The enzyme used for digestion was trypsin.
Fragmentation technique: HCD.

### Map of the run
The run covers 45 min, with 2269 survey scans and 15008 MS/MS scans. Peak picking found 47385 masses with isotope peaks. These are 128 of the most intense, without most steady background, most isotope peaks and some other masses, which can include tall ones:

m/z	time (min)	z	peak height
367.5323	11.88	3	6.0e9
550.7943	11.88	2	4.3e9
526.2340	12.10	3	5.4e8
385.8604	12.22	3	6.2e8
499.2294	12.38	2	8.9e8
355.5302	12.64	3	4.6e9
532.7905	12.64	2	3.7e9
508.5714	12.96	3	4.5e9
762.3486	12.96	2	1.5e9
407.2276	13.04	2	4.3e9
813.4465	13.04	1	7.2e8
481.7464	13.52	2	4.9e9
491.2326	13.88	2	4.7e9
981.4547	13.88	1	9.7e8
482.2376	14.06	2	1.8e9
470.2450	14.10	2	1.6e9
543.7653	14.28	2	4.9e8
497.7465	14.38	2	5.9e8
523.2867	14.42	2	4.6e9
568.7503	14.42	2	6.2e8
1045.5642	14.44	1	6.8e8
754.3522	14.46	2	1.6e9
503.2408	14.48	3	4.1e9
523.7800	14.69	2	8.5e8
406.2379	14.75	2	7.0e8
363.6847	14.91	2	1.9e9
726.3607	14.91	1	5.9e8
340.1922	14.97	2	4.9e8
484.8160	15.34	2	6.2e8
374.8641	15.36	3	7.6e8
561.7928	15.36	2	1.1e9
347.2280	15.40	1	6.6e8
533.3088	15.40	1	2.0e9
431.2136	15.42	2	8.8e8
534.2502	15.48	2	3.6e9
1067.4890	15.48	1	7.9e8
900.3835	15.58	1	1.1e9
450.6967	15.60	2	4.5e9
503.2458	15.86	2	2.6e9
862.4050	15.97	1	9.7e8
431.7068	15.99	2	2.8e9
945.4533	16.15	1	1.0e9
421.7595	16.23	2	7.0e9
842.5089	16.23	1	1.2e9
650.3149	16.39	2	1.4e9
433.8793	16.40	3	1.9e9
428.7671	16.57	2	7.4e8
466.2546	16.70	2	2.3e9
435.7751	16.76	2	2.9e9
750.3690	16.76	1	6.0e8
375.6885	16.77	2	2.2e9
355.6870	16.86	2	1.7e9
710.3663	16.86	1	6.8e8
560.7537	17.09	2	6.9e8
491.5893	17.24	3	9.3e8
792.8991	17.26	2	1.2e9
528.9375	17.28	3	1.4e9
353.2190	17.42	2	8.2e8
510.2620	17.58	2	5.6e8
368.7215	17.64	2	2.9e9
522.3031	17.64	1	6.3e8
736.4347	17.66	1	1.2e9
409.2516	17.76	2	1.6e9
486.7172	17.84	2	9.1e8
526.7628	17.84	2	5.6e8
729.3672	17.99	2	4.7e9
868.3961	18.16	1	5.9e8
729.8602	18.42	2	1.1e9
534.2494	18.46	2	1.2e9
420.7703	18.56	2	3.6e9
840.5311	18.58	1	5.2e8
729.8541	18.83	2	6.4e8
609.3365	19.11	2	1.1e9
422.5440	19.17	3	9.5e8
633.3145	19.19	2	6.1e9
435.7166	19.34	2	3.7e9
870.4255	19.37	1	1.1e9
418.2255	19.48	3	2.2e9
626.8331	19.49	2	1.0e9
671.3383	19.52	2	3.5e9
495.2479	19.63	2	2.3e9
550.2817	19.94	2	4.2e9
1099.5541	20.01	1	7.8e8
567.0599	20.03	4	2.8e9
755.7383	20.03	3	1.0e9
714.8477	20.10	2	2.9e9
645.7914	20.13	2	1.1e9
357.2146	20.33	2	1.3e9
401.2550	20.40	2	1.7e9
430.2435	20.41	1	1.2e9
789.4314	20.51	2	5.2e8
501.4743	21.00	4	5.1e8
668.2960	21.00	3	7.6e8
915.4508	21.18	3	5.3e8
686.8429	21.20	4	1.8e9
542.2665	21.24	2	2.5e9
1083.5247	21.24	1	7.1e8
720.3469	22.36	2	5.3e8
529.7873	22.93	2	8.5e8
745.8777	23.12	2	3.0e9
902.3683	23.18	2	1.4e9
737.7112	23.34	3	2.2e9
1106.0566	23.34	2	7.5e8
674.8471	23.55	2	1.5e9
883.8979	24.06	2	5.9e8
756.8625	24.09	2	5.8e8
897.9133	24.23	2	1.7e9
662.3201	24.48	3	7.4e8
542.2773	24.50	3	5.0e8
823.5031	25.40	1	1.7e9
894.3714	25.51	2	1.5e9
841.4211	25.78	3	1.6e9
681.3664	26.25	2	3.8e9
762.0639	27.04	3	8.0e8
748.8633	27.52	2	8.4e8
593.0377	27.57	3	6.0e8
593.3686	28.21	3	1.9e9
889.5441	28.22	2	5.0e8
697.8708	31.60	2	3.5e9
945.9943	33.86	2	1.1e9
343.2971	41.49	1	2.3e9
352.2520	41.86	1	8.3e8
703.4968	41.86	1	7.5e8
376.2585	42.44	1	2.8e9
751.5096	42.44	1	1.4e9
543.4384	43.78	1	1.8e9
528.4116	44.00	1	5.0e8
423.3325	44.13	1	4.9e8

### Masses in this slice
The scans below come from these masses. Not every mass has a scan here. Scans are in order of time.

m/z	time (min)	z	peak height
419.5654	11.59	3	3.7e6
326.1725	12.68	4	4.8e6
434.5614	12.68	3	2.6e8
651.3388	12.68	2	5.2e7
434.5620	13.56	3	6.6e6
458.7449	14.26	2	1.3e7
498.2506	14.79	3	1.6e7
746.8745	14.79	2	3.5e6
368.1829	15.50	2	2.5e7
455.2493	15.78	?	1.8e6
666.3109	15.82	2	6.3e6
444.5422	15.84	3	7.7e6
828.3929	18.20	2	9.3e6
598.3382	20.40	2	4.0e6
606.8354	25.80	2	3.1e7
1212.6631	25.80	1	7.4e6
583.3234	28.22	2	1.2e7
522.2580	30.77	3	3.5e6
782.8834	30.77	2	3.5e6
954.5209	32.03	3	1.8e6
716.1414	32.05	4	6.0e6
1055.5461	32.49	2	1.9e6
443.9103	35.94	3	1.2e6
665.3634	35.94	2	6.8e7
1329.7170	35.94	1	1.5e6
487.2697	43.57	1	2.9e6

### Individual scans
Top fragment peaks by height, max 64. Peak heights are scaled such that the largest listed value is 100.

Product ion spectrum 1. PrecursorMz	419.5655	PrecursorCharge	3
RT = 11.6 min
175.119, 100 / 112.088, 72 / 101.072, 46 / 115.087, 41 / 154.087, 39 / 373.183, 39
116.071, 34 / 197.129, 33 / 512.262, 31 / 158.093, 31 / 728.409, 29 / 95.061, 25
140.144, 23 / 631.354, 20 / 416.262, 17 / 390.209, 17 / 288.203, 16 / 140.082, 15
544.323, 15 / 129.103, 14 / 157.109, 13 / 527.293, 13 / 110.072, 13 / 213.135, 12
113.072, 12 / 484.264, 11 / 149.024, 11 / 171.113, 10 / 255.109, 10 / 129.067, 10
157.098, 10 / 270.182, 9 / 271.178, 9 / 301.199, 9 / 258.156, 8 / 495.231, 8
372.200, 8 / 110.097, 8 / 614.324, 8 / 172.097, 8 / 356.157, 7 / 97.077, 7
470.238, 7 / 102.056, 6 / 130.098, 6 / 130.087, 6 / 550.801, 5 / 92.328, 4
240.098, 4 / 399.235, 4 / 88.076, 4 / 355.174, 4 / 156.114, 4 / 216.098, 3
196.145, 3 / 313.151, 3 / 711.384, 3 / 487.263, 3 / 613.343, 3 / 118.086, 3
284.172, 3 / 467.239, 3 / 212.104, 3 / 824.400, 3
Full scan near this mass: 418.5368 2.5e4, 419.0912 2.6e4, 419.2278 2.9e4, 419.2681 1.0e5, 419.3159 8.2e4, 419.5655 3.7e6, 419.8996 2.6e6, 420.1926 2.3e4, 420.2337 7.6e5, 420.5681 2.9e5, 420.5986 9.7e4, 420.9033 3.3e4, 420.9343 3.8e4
Peptide candidates:
1) RTDRPSQQLR	confident
Ion assignments:
* 101.072 = Q immonium
* 112.088 = R-NH3 immonium
* 157.109 = y1-H2O
* 158.093 = y1-NH3
* 175.119 = y1
* 258.156 = b2
* 271.178 = y2-NH3
* 288.203 = y2
* 313.151 = PSQ internal
* 355.174 = b3-H2O
* 356.157 = b3-NH3
* 373.183 = b3
* 399.235 = y3-NH3
* 416.262 = y3
* 470.238 = TDRP internal
* 512.262 = b4-NH3
* 527.293 = y4-NH3
* 544.323 = y4
* 550.801 = y9(2+)
* 613.343 = y5-H2O
* 614.324 = y5-NH3
* 631.354 = y5
* 711.384 = y6-NH3
* 728.409 = y6
* 824.400 = b7-NH3

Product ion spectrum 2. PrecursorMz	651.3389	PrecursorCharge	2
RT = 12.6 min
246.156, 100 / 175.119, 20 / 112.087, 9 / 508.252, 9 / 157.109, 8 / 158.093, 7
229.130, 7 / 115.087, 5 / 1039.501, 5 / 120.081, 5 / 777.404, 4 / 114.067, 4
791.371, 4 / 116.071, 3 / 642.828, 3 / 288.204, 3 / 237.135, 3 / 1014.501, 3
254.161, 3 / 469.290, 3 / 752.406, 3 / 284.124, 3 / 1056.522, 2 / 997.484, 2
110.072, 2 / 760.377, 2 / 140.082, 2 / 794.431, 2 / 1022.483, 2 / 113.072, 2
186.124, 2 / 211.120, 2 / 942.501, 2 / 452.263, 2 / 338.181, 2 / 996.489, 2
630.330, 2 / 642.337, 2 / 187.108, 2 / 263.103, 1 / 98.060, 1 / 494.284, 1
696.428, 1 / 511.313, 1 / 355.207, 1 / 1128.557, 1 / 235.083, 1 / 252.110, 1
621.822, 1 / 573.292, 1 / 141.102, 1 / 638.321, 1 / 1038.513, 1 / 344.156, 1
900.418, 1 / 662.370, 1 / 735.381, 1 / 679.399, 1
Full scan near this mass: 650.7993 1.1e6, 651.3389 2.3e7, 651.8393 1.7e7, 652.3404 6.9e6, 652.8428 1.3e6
Peptide candidates:
1) RPTRPADFDAR	confident
Ion assignments:
* 112.087 = R-NH3 immonium
* 120.081 = F immonium
* 157.109 = y1-H2O
* 158.093 = y1-NH3
* 175.119 = y1
* 229.130 = y2-NH3
* 237.135 = b2-NH3
* 246.156 = y2
* 254.161 = b2
* 263.103 = DF internal
* 284.124 = PAD internal
* 338.181 = b3-NH3
* 344.156 = y3-NH3
* 355.207 = b3
* 452.263 = PTRP internal
* 494.284 = b4-NH3
* 508.252 = y4
* 511.313 = b4
* 573.292 = y10(2+)
* 642.337 = precursor-H2O(2+)
* 642.828 = precursor-NH3(2+)
* 662.370 = b6-NH3
* 679.399 = b6
* 777.404 = b7-NH3
* 791.371 = y7
* 794.431 = b7
* 1038.513 = b9-H2O
* 1039.501 = b9-NH3
* 1056.522 = b9
* 1128.557 = y10-NH3

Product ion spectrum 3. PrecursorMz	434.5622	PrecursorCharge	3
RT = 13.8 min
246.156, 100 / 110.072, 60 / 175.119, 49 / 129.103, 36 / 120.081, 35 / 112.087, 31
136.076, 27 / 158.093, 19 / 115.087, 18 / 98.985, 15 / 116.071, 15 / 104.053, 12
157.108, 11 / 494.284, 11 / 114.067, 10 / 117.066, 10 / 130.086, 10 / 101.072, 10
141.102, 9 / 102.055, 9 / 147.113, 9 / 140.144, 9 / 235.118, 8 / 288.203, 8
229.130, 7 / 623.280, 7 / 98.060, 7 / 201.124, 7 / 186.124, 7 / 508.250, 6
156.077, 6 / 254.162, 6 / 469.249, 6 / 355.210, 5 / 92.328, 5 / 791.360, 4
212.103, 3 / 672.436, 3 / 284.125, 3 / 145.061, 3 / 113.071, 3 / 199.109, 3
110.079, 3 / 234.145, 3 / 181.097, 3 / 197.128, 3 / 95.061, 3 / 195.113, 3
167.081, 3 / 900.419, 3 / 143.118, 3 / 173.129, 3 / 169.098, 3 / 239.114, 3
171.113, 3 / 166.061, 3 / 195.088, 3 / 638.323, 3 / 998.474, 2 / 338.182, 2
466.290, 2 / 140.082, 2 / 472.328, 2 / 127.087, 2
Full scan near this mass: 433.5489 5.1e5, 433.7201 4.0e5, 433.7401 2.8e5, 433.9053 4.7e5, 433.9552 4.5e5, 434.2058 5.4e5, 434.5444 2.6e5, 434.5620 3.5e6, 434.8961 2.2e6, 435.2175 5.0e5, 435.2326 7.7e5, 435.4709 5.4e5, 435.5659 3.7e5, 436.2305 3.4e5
Same neutral mass as scan 2, in a different charge state. Shared peaks include that scan's b2, b3, y1, y2, y4 and y7.
Peptide candidates:
1) RPTRPADFDAR	confident
Ion assignments:
* 112.087 = R-NH3 immonium
* 120.081 = F immonium
* 157.108 = y1-H2O
* 158.093 = y1-NH3
* 175.119 = y1
* 181.097 = y3(2+)
* 229.130 = y2-NH3
* 246.156 = y2
* 254.162 = b2
* 284.125 = PAD internal
* 338.182 = b3-NH3
* 355.210 = b3
* 494.284 = b4-NH3
* 508.250 = y4
* 623.280 = y5
* 638.323 = PTRPAD internal
* 791.360 = y7

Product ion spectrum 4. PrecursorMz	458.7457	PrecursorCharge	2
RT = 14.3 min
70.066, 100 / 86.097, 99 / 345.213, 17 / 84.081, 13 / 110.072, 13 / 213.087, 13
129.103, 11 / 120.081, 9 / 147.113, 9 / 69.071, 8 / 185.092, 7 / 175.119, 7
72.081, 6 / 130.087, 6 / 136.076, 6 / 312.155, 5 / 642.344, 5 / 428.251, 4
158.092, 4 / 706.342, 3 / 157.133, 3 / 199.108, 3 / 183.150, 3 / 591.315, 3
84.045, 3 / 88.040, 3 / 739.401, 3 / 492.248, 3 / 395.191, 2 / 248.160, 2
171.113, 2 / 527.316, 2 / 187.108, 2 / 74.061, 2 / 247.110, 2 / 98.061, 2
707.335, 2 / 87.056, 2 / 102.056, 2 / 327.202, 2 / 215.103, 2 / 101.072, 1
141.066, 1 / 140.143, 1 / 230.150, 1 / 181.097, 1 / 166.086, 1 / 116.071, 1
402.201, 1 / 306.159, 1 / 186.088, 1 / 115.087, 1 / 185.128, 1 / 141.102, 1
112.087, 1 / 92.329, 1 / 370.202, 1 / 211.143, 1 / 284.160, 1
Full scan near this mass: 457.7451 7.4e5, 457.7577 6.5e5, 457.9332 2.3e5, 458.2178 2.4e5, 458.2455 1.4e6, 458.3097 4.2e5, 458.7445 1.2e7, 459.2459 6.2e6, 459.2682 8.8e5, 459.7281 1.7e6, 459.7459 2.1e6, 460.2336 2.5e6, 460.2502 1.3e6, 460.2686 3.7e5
Peptide candidates:
1) IPDVM(ox)PTK	confident
Ion assignments:
* 70.066 = P immonium
* 72.081 = V immonium
* 74.061 = T immonium
* 84.081 = K-NH3 immonium
* 86.097 = L/I immonium
* 88.040 = D immonium
* 129.103 = y1-H2O
* 130.087 = y1-NH3
* 147.113 = y1
* 171.113 = PT-CO internal
* 181.097 = PT-H2O internal
* 183.150 = a2
* 185.092 = PD-CO internal
* 187.108 = DV-CO internal
* 199.108 = PT internal
* 211.143 = b2
* 213.087 = PD internal
* 215.103 = DV internal
* 230.150 = y2-H2O
* 247.110 = VM(ox) internal
* 248.160 = y2
* 312.155 = PDV internal
* 327.202 = y3-H2O
* 345.213 = y3
* 370.202 = y7-CH4SO(2+)
* 402.201 = y7(2+)
* 428.251 = y4-CH4SO
* 492.248 = y4
* 527.316 = y5-CH4SO
* 591.315 = y5
* 642.344 = y6-CH4SO
* 706.342 = y6
* 739.401 = y7-CH4SO

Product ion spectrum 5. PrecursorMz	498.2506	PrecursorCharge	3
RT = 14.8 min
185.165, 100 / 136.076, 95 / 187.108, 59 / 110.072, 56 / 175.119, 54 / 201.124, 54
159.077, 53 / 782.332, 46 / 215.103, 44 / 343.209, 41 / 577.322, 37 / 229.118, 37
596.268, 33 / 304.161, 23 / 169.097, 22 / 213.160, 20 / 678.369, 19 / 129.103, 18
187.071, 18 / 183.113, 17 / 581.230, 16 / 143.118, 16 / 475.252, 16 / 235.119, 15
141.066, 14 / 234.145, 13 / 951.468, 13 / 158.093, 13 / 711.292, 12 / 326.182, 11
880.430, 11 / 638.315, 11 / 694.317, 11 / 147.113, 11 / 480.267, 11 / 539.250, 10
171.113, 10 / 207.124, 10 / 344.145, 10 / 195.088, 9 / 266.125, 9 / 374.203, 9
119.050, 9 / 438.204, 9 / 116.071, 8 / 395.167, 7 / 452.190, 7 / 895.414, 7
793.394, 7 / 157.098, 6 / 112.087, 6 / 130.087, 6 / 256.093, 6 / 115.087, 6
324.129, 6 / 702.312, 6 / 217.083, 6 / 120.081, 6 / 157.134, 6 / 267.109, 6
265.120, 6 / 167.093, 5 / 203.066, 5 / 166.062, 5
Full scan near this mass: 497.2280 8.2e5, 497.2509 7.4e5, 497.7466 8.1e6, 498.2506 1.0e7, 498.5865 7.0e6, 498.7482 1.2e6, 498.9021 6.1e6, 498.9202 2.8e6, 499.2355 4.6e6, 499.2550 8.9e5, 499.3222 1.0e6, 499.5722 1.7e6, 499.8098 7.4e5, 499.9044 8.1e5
Peptide candidates:
1) VDVEVASDTPHPAR	confident
Ion assignments:
* 110.072 = H immonium
* 112.087 = R-NH3 immonium
* 158.093 = y1-NH3
* 175.119 = y1
* 187.108 = a2
* 215.103 = b2
* 326.182 = y3-NH3
* 343.209 = y3
* 344.145 = DVE internal
* 480.267 = y4
* 577.322 = y5
* 678.369 = y6
* 793.394 = y7
* 880.430 = y8
* 951.468 = y9

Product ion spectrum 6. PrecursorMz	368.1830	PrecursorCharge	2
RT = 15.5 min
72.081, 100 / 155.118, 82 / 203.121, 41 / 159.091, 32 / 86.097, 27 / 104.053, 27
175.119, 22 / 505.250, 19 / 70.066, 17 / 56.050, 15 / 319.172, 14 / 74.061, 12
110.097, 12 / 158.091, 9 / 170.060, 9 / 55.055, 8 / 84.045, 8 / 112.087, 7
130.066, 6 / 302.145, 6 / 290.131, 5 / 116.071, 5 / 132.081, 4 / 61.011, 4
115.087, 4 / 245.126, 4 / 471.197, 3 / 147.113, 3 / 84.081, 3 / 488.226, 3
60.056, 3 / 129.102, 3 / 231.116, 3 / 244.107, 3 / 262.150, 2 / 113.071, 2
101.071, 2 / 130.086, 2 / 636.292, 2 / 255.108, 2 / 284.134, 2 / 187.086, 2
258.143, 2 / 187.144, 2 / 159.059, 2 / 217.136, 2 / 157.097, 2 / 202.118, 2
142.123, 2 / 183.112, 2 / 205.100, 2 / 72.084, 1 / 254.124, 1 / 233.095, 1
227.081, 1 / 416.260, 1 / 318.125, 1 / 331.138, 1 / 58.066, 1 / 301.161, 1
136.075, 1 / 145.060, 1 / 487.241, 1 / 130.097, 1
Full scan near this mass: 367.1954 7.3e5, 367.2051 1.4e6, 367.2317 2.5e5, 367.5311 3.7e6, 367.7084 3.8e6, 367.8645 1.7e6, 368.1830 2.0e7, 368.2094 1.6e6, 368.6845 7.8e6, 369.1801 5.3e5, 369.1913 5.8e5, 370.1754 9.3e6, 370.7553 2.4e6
Peptide candidates: no peptide assigned

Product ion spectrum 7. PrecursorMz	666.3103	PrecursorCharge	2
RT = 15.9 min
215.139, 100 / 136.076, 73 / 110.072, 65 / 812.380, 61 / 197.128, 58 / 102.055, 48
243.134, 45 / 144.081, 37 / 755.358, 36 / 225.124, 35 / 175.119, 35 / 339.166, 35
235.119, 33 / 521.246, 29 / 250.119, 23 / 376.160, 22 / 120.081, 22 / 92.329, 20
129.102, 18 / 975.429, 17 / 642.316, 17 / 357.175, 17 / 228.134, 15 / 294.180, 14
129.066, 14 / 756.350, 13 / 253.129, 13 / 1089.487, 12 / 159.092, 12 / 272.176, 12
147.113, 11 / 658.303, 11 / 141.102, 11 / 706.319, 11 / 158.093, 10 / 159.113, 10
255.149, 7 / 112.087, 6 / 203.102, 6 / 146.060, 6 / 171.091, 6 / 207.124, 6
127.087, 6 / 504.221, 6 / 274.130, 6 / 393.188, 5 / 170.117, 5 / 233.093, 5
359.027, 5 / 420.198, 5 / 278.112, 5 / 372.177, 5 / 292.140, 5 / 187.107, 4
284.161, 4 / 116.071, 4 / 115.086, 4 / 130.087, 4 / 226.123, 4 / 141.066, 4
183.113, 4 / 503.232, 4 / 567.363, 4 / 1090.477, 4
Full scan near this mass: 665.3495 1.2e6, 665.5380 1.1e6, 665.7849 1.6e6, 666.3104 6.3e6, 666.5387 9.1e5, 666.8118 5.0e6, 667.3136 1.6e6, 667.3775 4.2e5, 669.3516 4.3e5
Peptide candidates:
1) ELNYGPHQW(diox)R	probable
Ion assignments:
* 102.055 = a1
* 110.072 = H immonium
* 112.087 = R-NH3 immonium
* 136.076 = Y immonium
* 158.093 = y1-NH3
* 159.092 = W immonium
* 175.119 = y1
* 207.124 = PH-CO internal
* 215.139 = a2
* 225.124 = b2-H2O
* 228.134 = LN internal
* 235.119 = PH internal
* 243.134 = b2
* 250.119 = NY-CO internal
* 278.112 = NY internal
* 292.140 = GPH internal
* 339.166 = b3-H2O
* 357.175 = b3
* 376.160 = y2-NH3
* 393.188 = y2
* 420.198 = GPHQ internal
* 503.232 = y3-H2O
* 504.221 = y3-NH3
* 521.246 = y3
* 658.303 = y4
* 755.358 = y5
* 812.380 = y6
* 1089.487 = y8

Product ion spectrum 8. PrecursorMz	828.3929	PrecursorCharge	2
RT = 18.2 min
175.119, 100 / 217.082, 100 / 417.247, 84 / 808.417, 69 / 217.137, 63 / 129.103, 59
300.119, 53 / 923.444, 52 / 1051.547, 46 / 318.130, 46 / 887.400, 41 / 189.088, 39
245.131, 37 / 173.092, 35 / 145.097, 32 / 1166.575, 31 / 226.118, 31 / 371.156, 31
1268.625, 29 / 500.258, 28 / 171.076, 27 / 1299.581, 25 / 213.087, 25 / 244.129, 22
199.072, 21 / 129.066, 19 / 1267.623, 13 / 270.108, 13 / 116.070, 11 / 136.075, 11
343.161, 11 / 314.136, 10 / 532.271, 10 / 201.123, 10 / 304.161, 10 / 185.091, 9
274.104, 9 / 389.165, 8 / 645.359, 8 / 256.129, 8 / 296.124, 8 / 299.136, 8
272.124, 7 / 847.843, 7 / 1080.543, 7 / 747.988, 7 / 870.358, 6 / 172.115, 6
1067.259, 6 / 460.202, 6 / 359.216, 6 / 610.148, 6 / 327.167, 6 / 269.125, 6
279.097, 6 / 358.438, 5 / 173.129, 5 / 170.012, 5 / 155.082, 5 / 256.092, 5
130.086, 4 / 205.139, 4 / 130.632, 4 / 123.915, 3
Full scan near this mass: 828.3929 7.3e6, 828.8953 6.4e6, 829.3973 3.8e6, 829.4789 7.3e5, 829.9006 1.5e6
Peptide candidates:
1) TDTATDKDYLDIER	confident
Ion assignments:
* 136.075 = Y immonium
* 145.097 = TA-CO internal
* 155.082 = TA-H2O internal
* 173.092 = TA internal
* 175.119 = y1
* 189.088 = a2
* 199.072 = b2-H2O
* 217.082 = b2
* 244.129 = DK internal
* 279.097 = DY internal
* 300.119 = b3-H2O
* 304.161 = y2
* 318.130 = b3
* 371.156 = b4-H2O
* 389.165 = b4
* 417.247 = y3
* 460.202 = TDKD internal
* 532.271 = y4
* 645.359 = y5
* 808.417 = y6
* 923.444 = y7
* 1051.547 = y8
* 1166.575 = y9
* 1267.623 = y10

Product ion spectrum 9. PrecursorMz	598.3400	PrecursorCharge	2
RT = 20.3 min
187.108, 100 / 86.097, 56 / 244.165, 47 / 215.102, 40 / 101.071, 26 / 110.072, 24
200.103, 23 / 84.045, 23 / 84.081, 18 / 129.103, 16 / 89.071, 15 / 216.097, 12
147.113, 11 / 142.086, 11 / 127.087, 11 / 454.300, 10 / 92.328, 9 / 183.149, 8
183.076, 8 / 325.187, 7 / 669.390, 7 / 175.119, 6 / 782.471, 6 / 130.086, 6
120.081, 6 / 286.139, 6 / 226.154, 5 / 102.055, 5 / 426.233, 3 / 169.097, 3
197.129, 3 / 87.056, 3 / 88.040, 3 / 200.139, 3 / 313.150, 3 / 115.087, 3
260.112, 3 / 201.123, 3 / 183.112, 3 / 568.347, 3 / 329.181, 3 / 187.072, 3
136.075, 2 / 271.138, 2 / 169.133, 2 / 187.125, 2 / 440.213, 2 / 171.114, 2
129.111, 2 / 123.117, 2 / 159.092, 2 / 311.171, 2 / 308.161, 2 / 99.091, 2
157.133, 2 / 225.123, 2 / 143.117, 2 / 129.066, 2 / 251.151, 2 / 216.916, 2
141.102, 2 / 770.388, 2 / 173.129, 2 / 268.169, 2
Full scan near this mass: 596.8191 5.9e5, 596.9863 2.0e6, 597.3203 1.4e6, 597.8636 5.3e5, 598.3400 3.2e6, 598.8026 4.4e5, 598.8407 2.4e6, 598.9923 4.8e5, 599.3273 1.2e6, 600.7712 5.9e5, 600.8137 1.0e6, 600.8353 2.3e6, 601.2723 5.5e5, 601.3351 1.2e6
Peptide candidates:
1) DVAQLTNPLPK	confident
Ion assignments:
* 84.045 = Q-NH3 immonium
* 84.081 = K-NH3 immonium
* 86.097 = L/I immonium
* 87.056 = N immonium
* 88.040 = a1
* 101.071 = Q immonium
* 129.103 = y1-H2O
* 130.086 = y1-NH3
* 143.117 = VA-CO internal
* 147.113 = y1
* 171.114 = VA internal
* 187.108 = a2
* 200.103 = AQ internal
* 215.102 = b2
* 216.097 = TN internal
* 226.154 = y2-H2O
* 244.165 = y2
* 286.139 = b3
* 311.171 = LTN-H2O internal
* 313.150 = TNP internal
* 325.187 = NPL internal
* 329.181 = LTN internal
* 426.233 = LTNP internal
* 454.300 = y4
* 568.347 = y5
* 669.390 = y6
* 782.471 = y7

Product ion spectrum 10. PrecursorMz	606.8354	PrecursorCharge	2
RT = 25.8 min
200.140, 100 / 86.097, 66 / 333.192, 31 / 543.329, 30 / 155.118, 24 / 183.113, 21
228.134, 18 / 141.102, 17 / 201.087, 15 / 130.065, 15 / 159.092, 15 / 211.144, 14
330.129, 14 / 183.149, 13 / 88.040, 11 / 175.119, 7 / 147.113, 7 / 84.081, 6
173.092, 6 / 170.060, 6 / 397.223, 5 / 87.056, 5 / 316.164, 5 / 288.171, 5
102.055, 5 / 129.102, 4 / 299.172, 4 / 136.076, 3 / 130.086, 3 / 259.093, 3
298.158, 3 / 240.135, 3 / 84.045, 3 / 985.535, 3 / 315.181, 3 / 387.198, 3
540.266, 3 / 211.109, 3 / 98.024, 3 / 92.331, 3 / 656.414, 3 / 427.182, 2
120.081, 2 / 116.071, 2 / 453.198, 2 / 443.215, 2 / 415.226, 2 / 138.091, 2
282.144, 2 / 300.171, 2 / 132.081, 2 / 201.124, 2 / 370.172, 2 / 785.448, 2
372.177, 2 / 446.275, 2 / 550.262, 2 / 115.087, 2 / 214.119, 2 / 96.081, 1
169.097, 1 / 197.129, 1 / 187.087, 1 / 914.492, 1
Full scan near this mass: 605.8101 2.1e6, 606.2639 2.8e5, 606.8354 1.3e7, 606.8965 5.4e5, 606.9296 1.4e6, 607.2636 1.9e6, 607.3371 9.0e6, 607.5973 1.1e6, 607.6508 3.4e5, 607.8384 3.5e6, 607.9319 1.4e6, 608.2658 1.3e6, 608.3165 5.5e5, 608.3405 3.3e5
Peptide candidates:
1) NIAEEIPIWK	confident
Ion assignments:
* 84.045 = E-H2O immonium
* 84.081 = K-NH3 immonium
* 86.097 = L/I immonium
* 87.056 = a1
* 102.055 = E immonium
* 129.102 = y1-H2O
* 130.086 = y1-NH3
* 147.113 = y1
* 159.092 = W immonium
* 173.092 = AE-CO internal
* 183.149 = IP-CO internal
* 200.140 = a2
* 201.087 = AE internal
* 211.109 = b2-NH3
* 211.144 = IP internal
* 228.134 = b2
* 259.093 = EE internal
* 282.144 = b3-NH3
* 299.172 = b3
* 300.171 = IW internal
* 315.181 = y2-H2O
* 316.164 = y2-NH3
* 330.129 = AEE internal
* 333.192 = y2
* 372.177 = EEI internal
* 397.223 = PIW internal
* 443.215 = IAEE internal
* 446.275 = y3
* 543.329 = y4
* 656.414 = y5
* 785.448 = y6
* 914.492 = y7
* 985.535 = y8

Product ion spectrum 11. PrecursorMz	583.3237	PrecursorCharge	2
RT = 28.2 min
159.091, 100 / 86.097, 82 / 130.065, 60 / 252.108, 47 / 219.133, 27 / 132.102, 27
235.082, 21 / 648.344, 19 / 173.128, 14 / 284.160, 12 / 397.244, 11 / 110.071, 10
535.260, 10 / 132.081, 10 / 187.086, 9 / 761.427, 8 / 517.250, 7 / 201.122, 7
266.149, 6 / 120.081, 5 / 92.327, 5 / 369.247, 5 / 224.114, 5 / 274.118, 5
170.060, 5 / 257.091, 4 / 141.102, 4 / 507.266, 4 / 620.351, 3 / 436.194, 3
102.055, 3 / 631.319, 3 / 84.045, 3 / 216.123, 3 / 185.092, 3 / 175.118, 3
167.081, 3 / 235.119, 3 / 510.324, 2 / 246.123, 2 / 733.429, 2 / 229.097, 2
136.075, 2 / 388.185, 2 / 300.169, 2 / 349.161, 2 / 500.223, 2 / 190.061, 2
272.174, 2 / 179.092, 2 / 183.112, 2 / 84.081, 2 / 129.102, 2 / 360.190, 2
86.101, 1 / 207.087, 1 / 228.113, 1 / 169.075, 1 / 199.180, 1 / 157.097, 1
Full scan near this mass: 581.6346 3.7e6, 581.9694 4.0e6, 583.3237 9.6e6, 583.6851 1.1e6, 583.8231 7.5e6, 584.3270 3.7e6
Peptide candidates:
1) NHPSVIIWSL	confident
Ion assignments:
* 86.097 = L/I immonium
* 110.071 = H immonium
* 132.102 = y1
* 157.097 = PS-CO internal
* 159.091 = W immonium
* 167.081 = PS-H2O internal
* 185.092 = PS internal
* 201.122 = y2-H2O
* 219.133 = y2
* 224.114 = a2
* 235.082 = b2-NH3
* 235.119 = HP internal
* 246.123 = WS-CO internal
* 252.108 = b2
* 266.149 = PSV-H2O internal
* 272.174 = IW-CO internal
* 274.118 = WS internal
* 284.160 = PSV internal
* 300.169 = IW internal
* 349.161 = b3
* 397.244 = PSVI internal
* 436.194 = b4
* 507.266 = a5
* 510.324 = PSVII internal
* 517.250 = b5-H2O
* 535.260 = b5
* 620.351 = a6
* 631.319 = b6-NH3
* 648.344 = b6
* 733.429 = a7
* 761.427 = b7

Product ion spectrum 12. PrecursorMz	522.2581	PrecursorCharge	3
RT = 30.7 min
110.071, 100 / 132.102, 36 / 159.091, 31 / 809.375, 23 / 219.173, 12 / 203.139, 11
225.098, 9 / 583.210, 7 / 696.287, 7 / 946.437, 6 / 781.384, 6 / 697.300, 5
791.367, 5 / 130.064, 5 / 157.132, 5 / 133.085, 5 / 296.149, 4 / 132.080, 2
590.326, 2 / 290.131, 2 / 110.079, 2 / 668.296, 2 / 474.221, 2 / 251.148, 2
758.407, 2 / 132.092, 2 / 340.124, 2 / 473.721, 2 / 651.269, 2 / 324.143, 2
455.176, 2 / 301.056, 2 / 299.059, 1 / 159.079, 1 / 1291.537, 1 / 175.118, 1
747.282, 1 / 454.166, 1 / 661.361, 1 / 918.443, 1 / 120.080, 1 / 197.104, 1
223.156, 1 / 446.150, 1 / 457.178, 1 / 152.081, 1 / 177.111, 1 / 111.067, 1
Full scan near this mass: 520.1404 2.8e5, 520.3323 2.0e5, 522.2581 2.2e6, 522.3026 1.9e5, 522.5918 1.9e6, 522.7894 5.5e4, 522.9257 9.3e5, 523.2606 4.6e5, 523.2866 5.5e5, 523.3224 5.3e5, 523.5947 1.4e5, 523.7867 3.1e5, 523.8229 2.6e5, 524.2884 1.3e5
Peptide candidates:
1) HSDNELLHWMVAL	confident
Ion assignments:
* 110.071 = H immonium
* 132.102 = y1
* 159.091 = W immonium
* 197.104 = a2
* 203.139 = y2
* 223.156 = LH-CO internal
* 225.098 = b2
* 251.148 = LH internal
* 296.149 = HW-CO internal
* 324.143 = HW internal
* 340.124 = b3
* 446.150 = SDNE internal
* 454.166 = b4
* 473.721 = b8(2+)
* 474.221 = b8(2+) M+1
* 583.210 = b5
* 668.296 = a6
* 696.287 = b6
* 781.384 = a7
* 791.367 = b7-H2O
* 809.375 = b7
* 918.443 = a8
* 946.437 = b8

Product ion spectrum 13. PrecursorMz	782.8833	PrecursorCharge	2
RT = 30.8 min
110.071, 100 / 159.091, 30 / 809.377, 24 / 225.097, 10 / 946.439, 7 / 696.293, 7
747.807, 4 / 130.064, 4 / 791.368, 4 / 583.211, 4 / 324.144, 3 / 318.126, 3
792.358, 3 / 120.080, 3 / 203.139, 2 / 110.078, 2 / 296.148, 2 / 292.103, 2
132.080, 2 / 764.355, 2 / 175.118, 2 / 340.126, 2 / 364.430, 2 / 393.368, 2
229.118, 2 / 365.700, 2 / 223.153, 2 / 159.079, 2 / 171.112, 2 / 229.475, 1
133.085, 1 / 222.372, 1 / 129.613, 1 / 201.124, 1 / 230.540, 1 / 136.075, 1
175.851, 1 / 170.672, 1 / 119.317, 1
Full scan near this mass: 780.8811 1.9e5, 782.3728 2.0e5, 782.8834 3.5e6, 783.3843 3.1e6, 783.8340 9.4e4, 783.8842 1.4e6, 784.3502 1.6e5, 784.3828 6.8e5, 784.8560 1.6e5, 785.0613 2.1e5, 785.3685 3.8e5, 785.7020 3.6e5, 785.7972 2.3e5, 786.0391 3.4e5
Same neutral mass as scan 12, in a different charge state and at about the same time. Recurring here: that scan's b2, b3, b5, b6, b7, b8 and y2.
Peptide candidates:
1) HSDNELLHWMVAL	confident
Ion assignments:
* 110.071 = H immonium
* 159.091 = W immonium
* 171.112 = VA internal
* 203.139 = y2
* 225.097 = b2
* 296.148 = HW-CO internal
* 318.126 = WM internal
* 324.144 = HW internal
* 340.126 = b3
* 583.211 = b5
* 696.293 = b6
* 791.368 = b7-H2O
* 792.358 = b7-NH3
* 809.377 = b7
* 946.439 = b8

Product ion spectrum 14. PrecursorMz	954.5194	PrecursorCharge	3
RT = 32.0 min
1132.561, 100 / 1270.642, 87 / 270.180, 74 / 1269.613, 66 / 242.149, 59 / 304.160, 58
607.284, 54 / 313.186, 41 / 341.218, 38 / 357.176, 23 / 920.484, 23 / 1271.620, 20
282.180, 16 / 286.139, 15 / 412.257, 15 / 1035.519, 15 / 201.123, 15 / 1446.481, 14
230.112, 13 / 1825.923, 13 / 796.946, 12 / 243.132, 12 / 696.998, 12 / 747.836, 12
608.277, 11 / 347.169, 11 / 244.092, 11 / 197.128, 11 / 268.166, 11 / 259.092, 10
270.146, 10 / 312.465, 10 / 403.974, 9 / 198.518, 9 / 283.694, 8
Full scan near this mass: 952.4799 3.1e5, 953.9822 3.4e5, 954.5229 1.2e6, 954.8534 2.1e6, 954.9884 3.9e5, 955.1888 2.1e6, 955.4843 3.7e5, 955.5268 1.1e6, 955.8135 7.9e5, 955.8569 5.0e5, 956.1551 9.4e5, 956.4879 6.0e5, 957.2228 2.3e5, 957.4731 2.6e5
Peptide candidates:
1) AVVAAVDALGLLEEIKPHDLTVPYGDR	probable
Ion assignments:
* 242.149 = VAA internal
* 270.180 = b3
* 286.139 = AVD internal
* 341.218 = b4
* 347.169 = y3
* 357.176 = AAVD internal
* 412.257 = b5
* 607.284 = y5
* 920.484 = y8
* 1035.519 = y9
* 1269.613 = y11

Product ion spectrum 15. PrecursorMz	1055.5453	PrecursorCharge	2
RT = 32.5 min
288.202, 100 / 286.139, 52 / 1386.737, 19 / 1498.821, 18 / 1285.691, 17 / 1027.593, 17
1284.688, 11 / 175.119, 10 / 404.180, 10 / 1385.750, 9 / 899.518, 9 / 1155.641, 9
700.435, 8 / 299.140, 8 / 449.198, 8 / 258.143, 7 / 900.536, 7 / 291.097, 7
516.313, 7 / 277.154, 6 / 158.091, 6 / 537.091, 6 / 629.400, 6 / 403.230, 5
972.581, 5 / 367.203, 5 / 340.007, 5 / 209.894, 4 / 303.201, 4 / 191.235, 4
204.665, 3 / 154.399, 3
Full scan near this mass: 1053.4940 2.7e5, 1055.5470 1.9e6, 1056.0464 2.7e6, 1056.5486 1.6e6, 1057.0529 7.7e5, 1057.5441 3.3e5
Peptide candidates:
1) DGLYYLTEQQAQAILDLR	confident
Ion assignments:
* 158.091 = y1-NH3
* 175.119 = y1
* 258.143 = a3
* 277.154 = LY internal
* 286.139 = b3
* 288.202 = y2
* 403.230 = y3
* 449.198 = b4
* 516.313 = y4
* 629.400 = y5
* 700.435 = y6
* 899.518 = y8
* 1027.593 = y9
* 1155.641 = y10
* 1284.688 = y11
* 1385.750 = y12
* 1498.821 = y13

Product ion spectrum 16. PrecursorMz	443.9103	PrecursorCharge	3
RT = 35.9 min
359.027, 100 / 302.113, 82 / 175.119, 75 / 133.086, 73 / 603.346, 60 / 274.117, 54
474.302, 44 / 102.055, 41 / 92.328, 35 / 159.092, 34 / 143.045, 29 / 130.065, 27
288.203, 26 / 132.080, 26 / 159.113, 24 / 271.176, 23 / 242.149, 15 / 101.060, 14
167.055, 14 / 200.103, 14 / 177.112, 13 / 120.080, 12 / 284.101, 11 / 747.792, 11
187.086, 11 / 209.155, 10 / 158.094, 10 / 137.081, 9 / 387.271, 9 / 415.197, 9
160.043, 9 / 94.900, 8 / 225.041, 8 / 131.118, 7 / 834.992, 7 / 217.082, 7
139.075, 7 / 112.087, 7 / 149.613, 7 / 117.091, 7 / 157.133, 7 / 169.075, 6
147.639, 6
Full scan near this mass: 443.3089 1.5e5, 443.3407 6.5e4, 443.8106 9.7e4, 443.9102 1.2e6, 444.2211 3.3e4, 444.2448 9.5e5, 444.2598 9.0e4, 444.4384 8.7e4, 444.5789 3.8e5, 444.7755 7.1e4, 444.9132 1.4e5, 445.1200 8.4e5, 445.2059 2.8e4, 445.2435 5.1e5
Peptide candidates:
1) DWLQAIESVIR	confident
Ion assignments:
* 102.055 = E immonium
* 112.087 = R-NH3 immonium
* 158.094 = y1-NH3
* 159.092 = W immonium
* 175.119 = y1
* 200.103 = QA internal
* 217.082 = ES internal
* 242.149 = LQ internal
* 271.176 = y2-NH3
* 274.117 = a2
* 284.101 = b2-H2O
* 288.203 = y2
* 302.113 = b2
* 387.271 = y3
* 415.197 = b3
* 474.302 = y4
* 603.346 = y5

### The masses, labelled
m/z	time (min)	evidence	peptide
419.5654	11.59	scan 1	RTDRPSQQLR
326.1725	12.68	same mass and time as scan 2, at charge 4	RPTRPADFDAR
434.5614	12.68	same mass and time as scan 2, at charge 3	RPTRPADFDAR
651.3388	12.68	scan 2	RPTRPADFDAR
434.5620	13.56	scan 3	RPTRPADFDAR
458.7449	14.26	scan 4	IPDVM(ox)PTK
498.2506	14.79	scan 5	VDVEVASDTPHPAR
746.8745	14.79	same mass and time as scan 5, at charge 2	VDVEVASDTPHPAR
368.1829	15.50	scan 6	unlabelled
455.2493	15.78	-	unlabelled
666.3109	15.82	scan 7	ELNYGPHQW(diox)R
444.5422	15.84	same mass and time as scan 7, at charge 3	ELNYGPHQW(diox)R
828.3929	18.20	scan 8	TDTATDKDYLDIER
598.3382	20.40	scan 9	DVAQLTNPLPK
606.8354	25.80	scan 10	NIAEEIPIWK
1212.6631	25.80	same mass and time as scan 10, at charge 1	NIAEEIPIWK
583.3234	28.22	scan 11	NHPSVIIWSL
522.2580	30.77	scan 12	HSDNELLHWMVAL
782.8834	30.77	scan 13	HSDNELLHWMVAL
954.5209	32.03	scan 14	AVVAAVDALGLLEEIKPHDLTVPYGDR
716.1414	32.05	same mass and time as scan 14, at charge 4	AVVAAVDALGLLEEIKPHDLTVPYGDR
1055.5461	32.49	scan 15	DGLYYLTEQQAQAILDLR
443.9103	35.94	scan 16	DWLQAIESVIR
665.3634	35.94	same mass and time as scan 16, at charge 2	DWLQAIESVIR
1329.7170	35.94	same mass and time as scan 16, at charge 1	DWLQAIESVIR
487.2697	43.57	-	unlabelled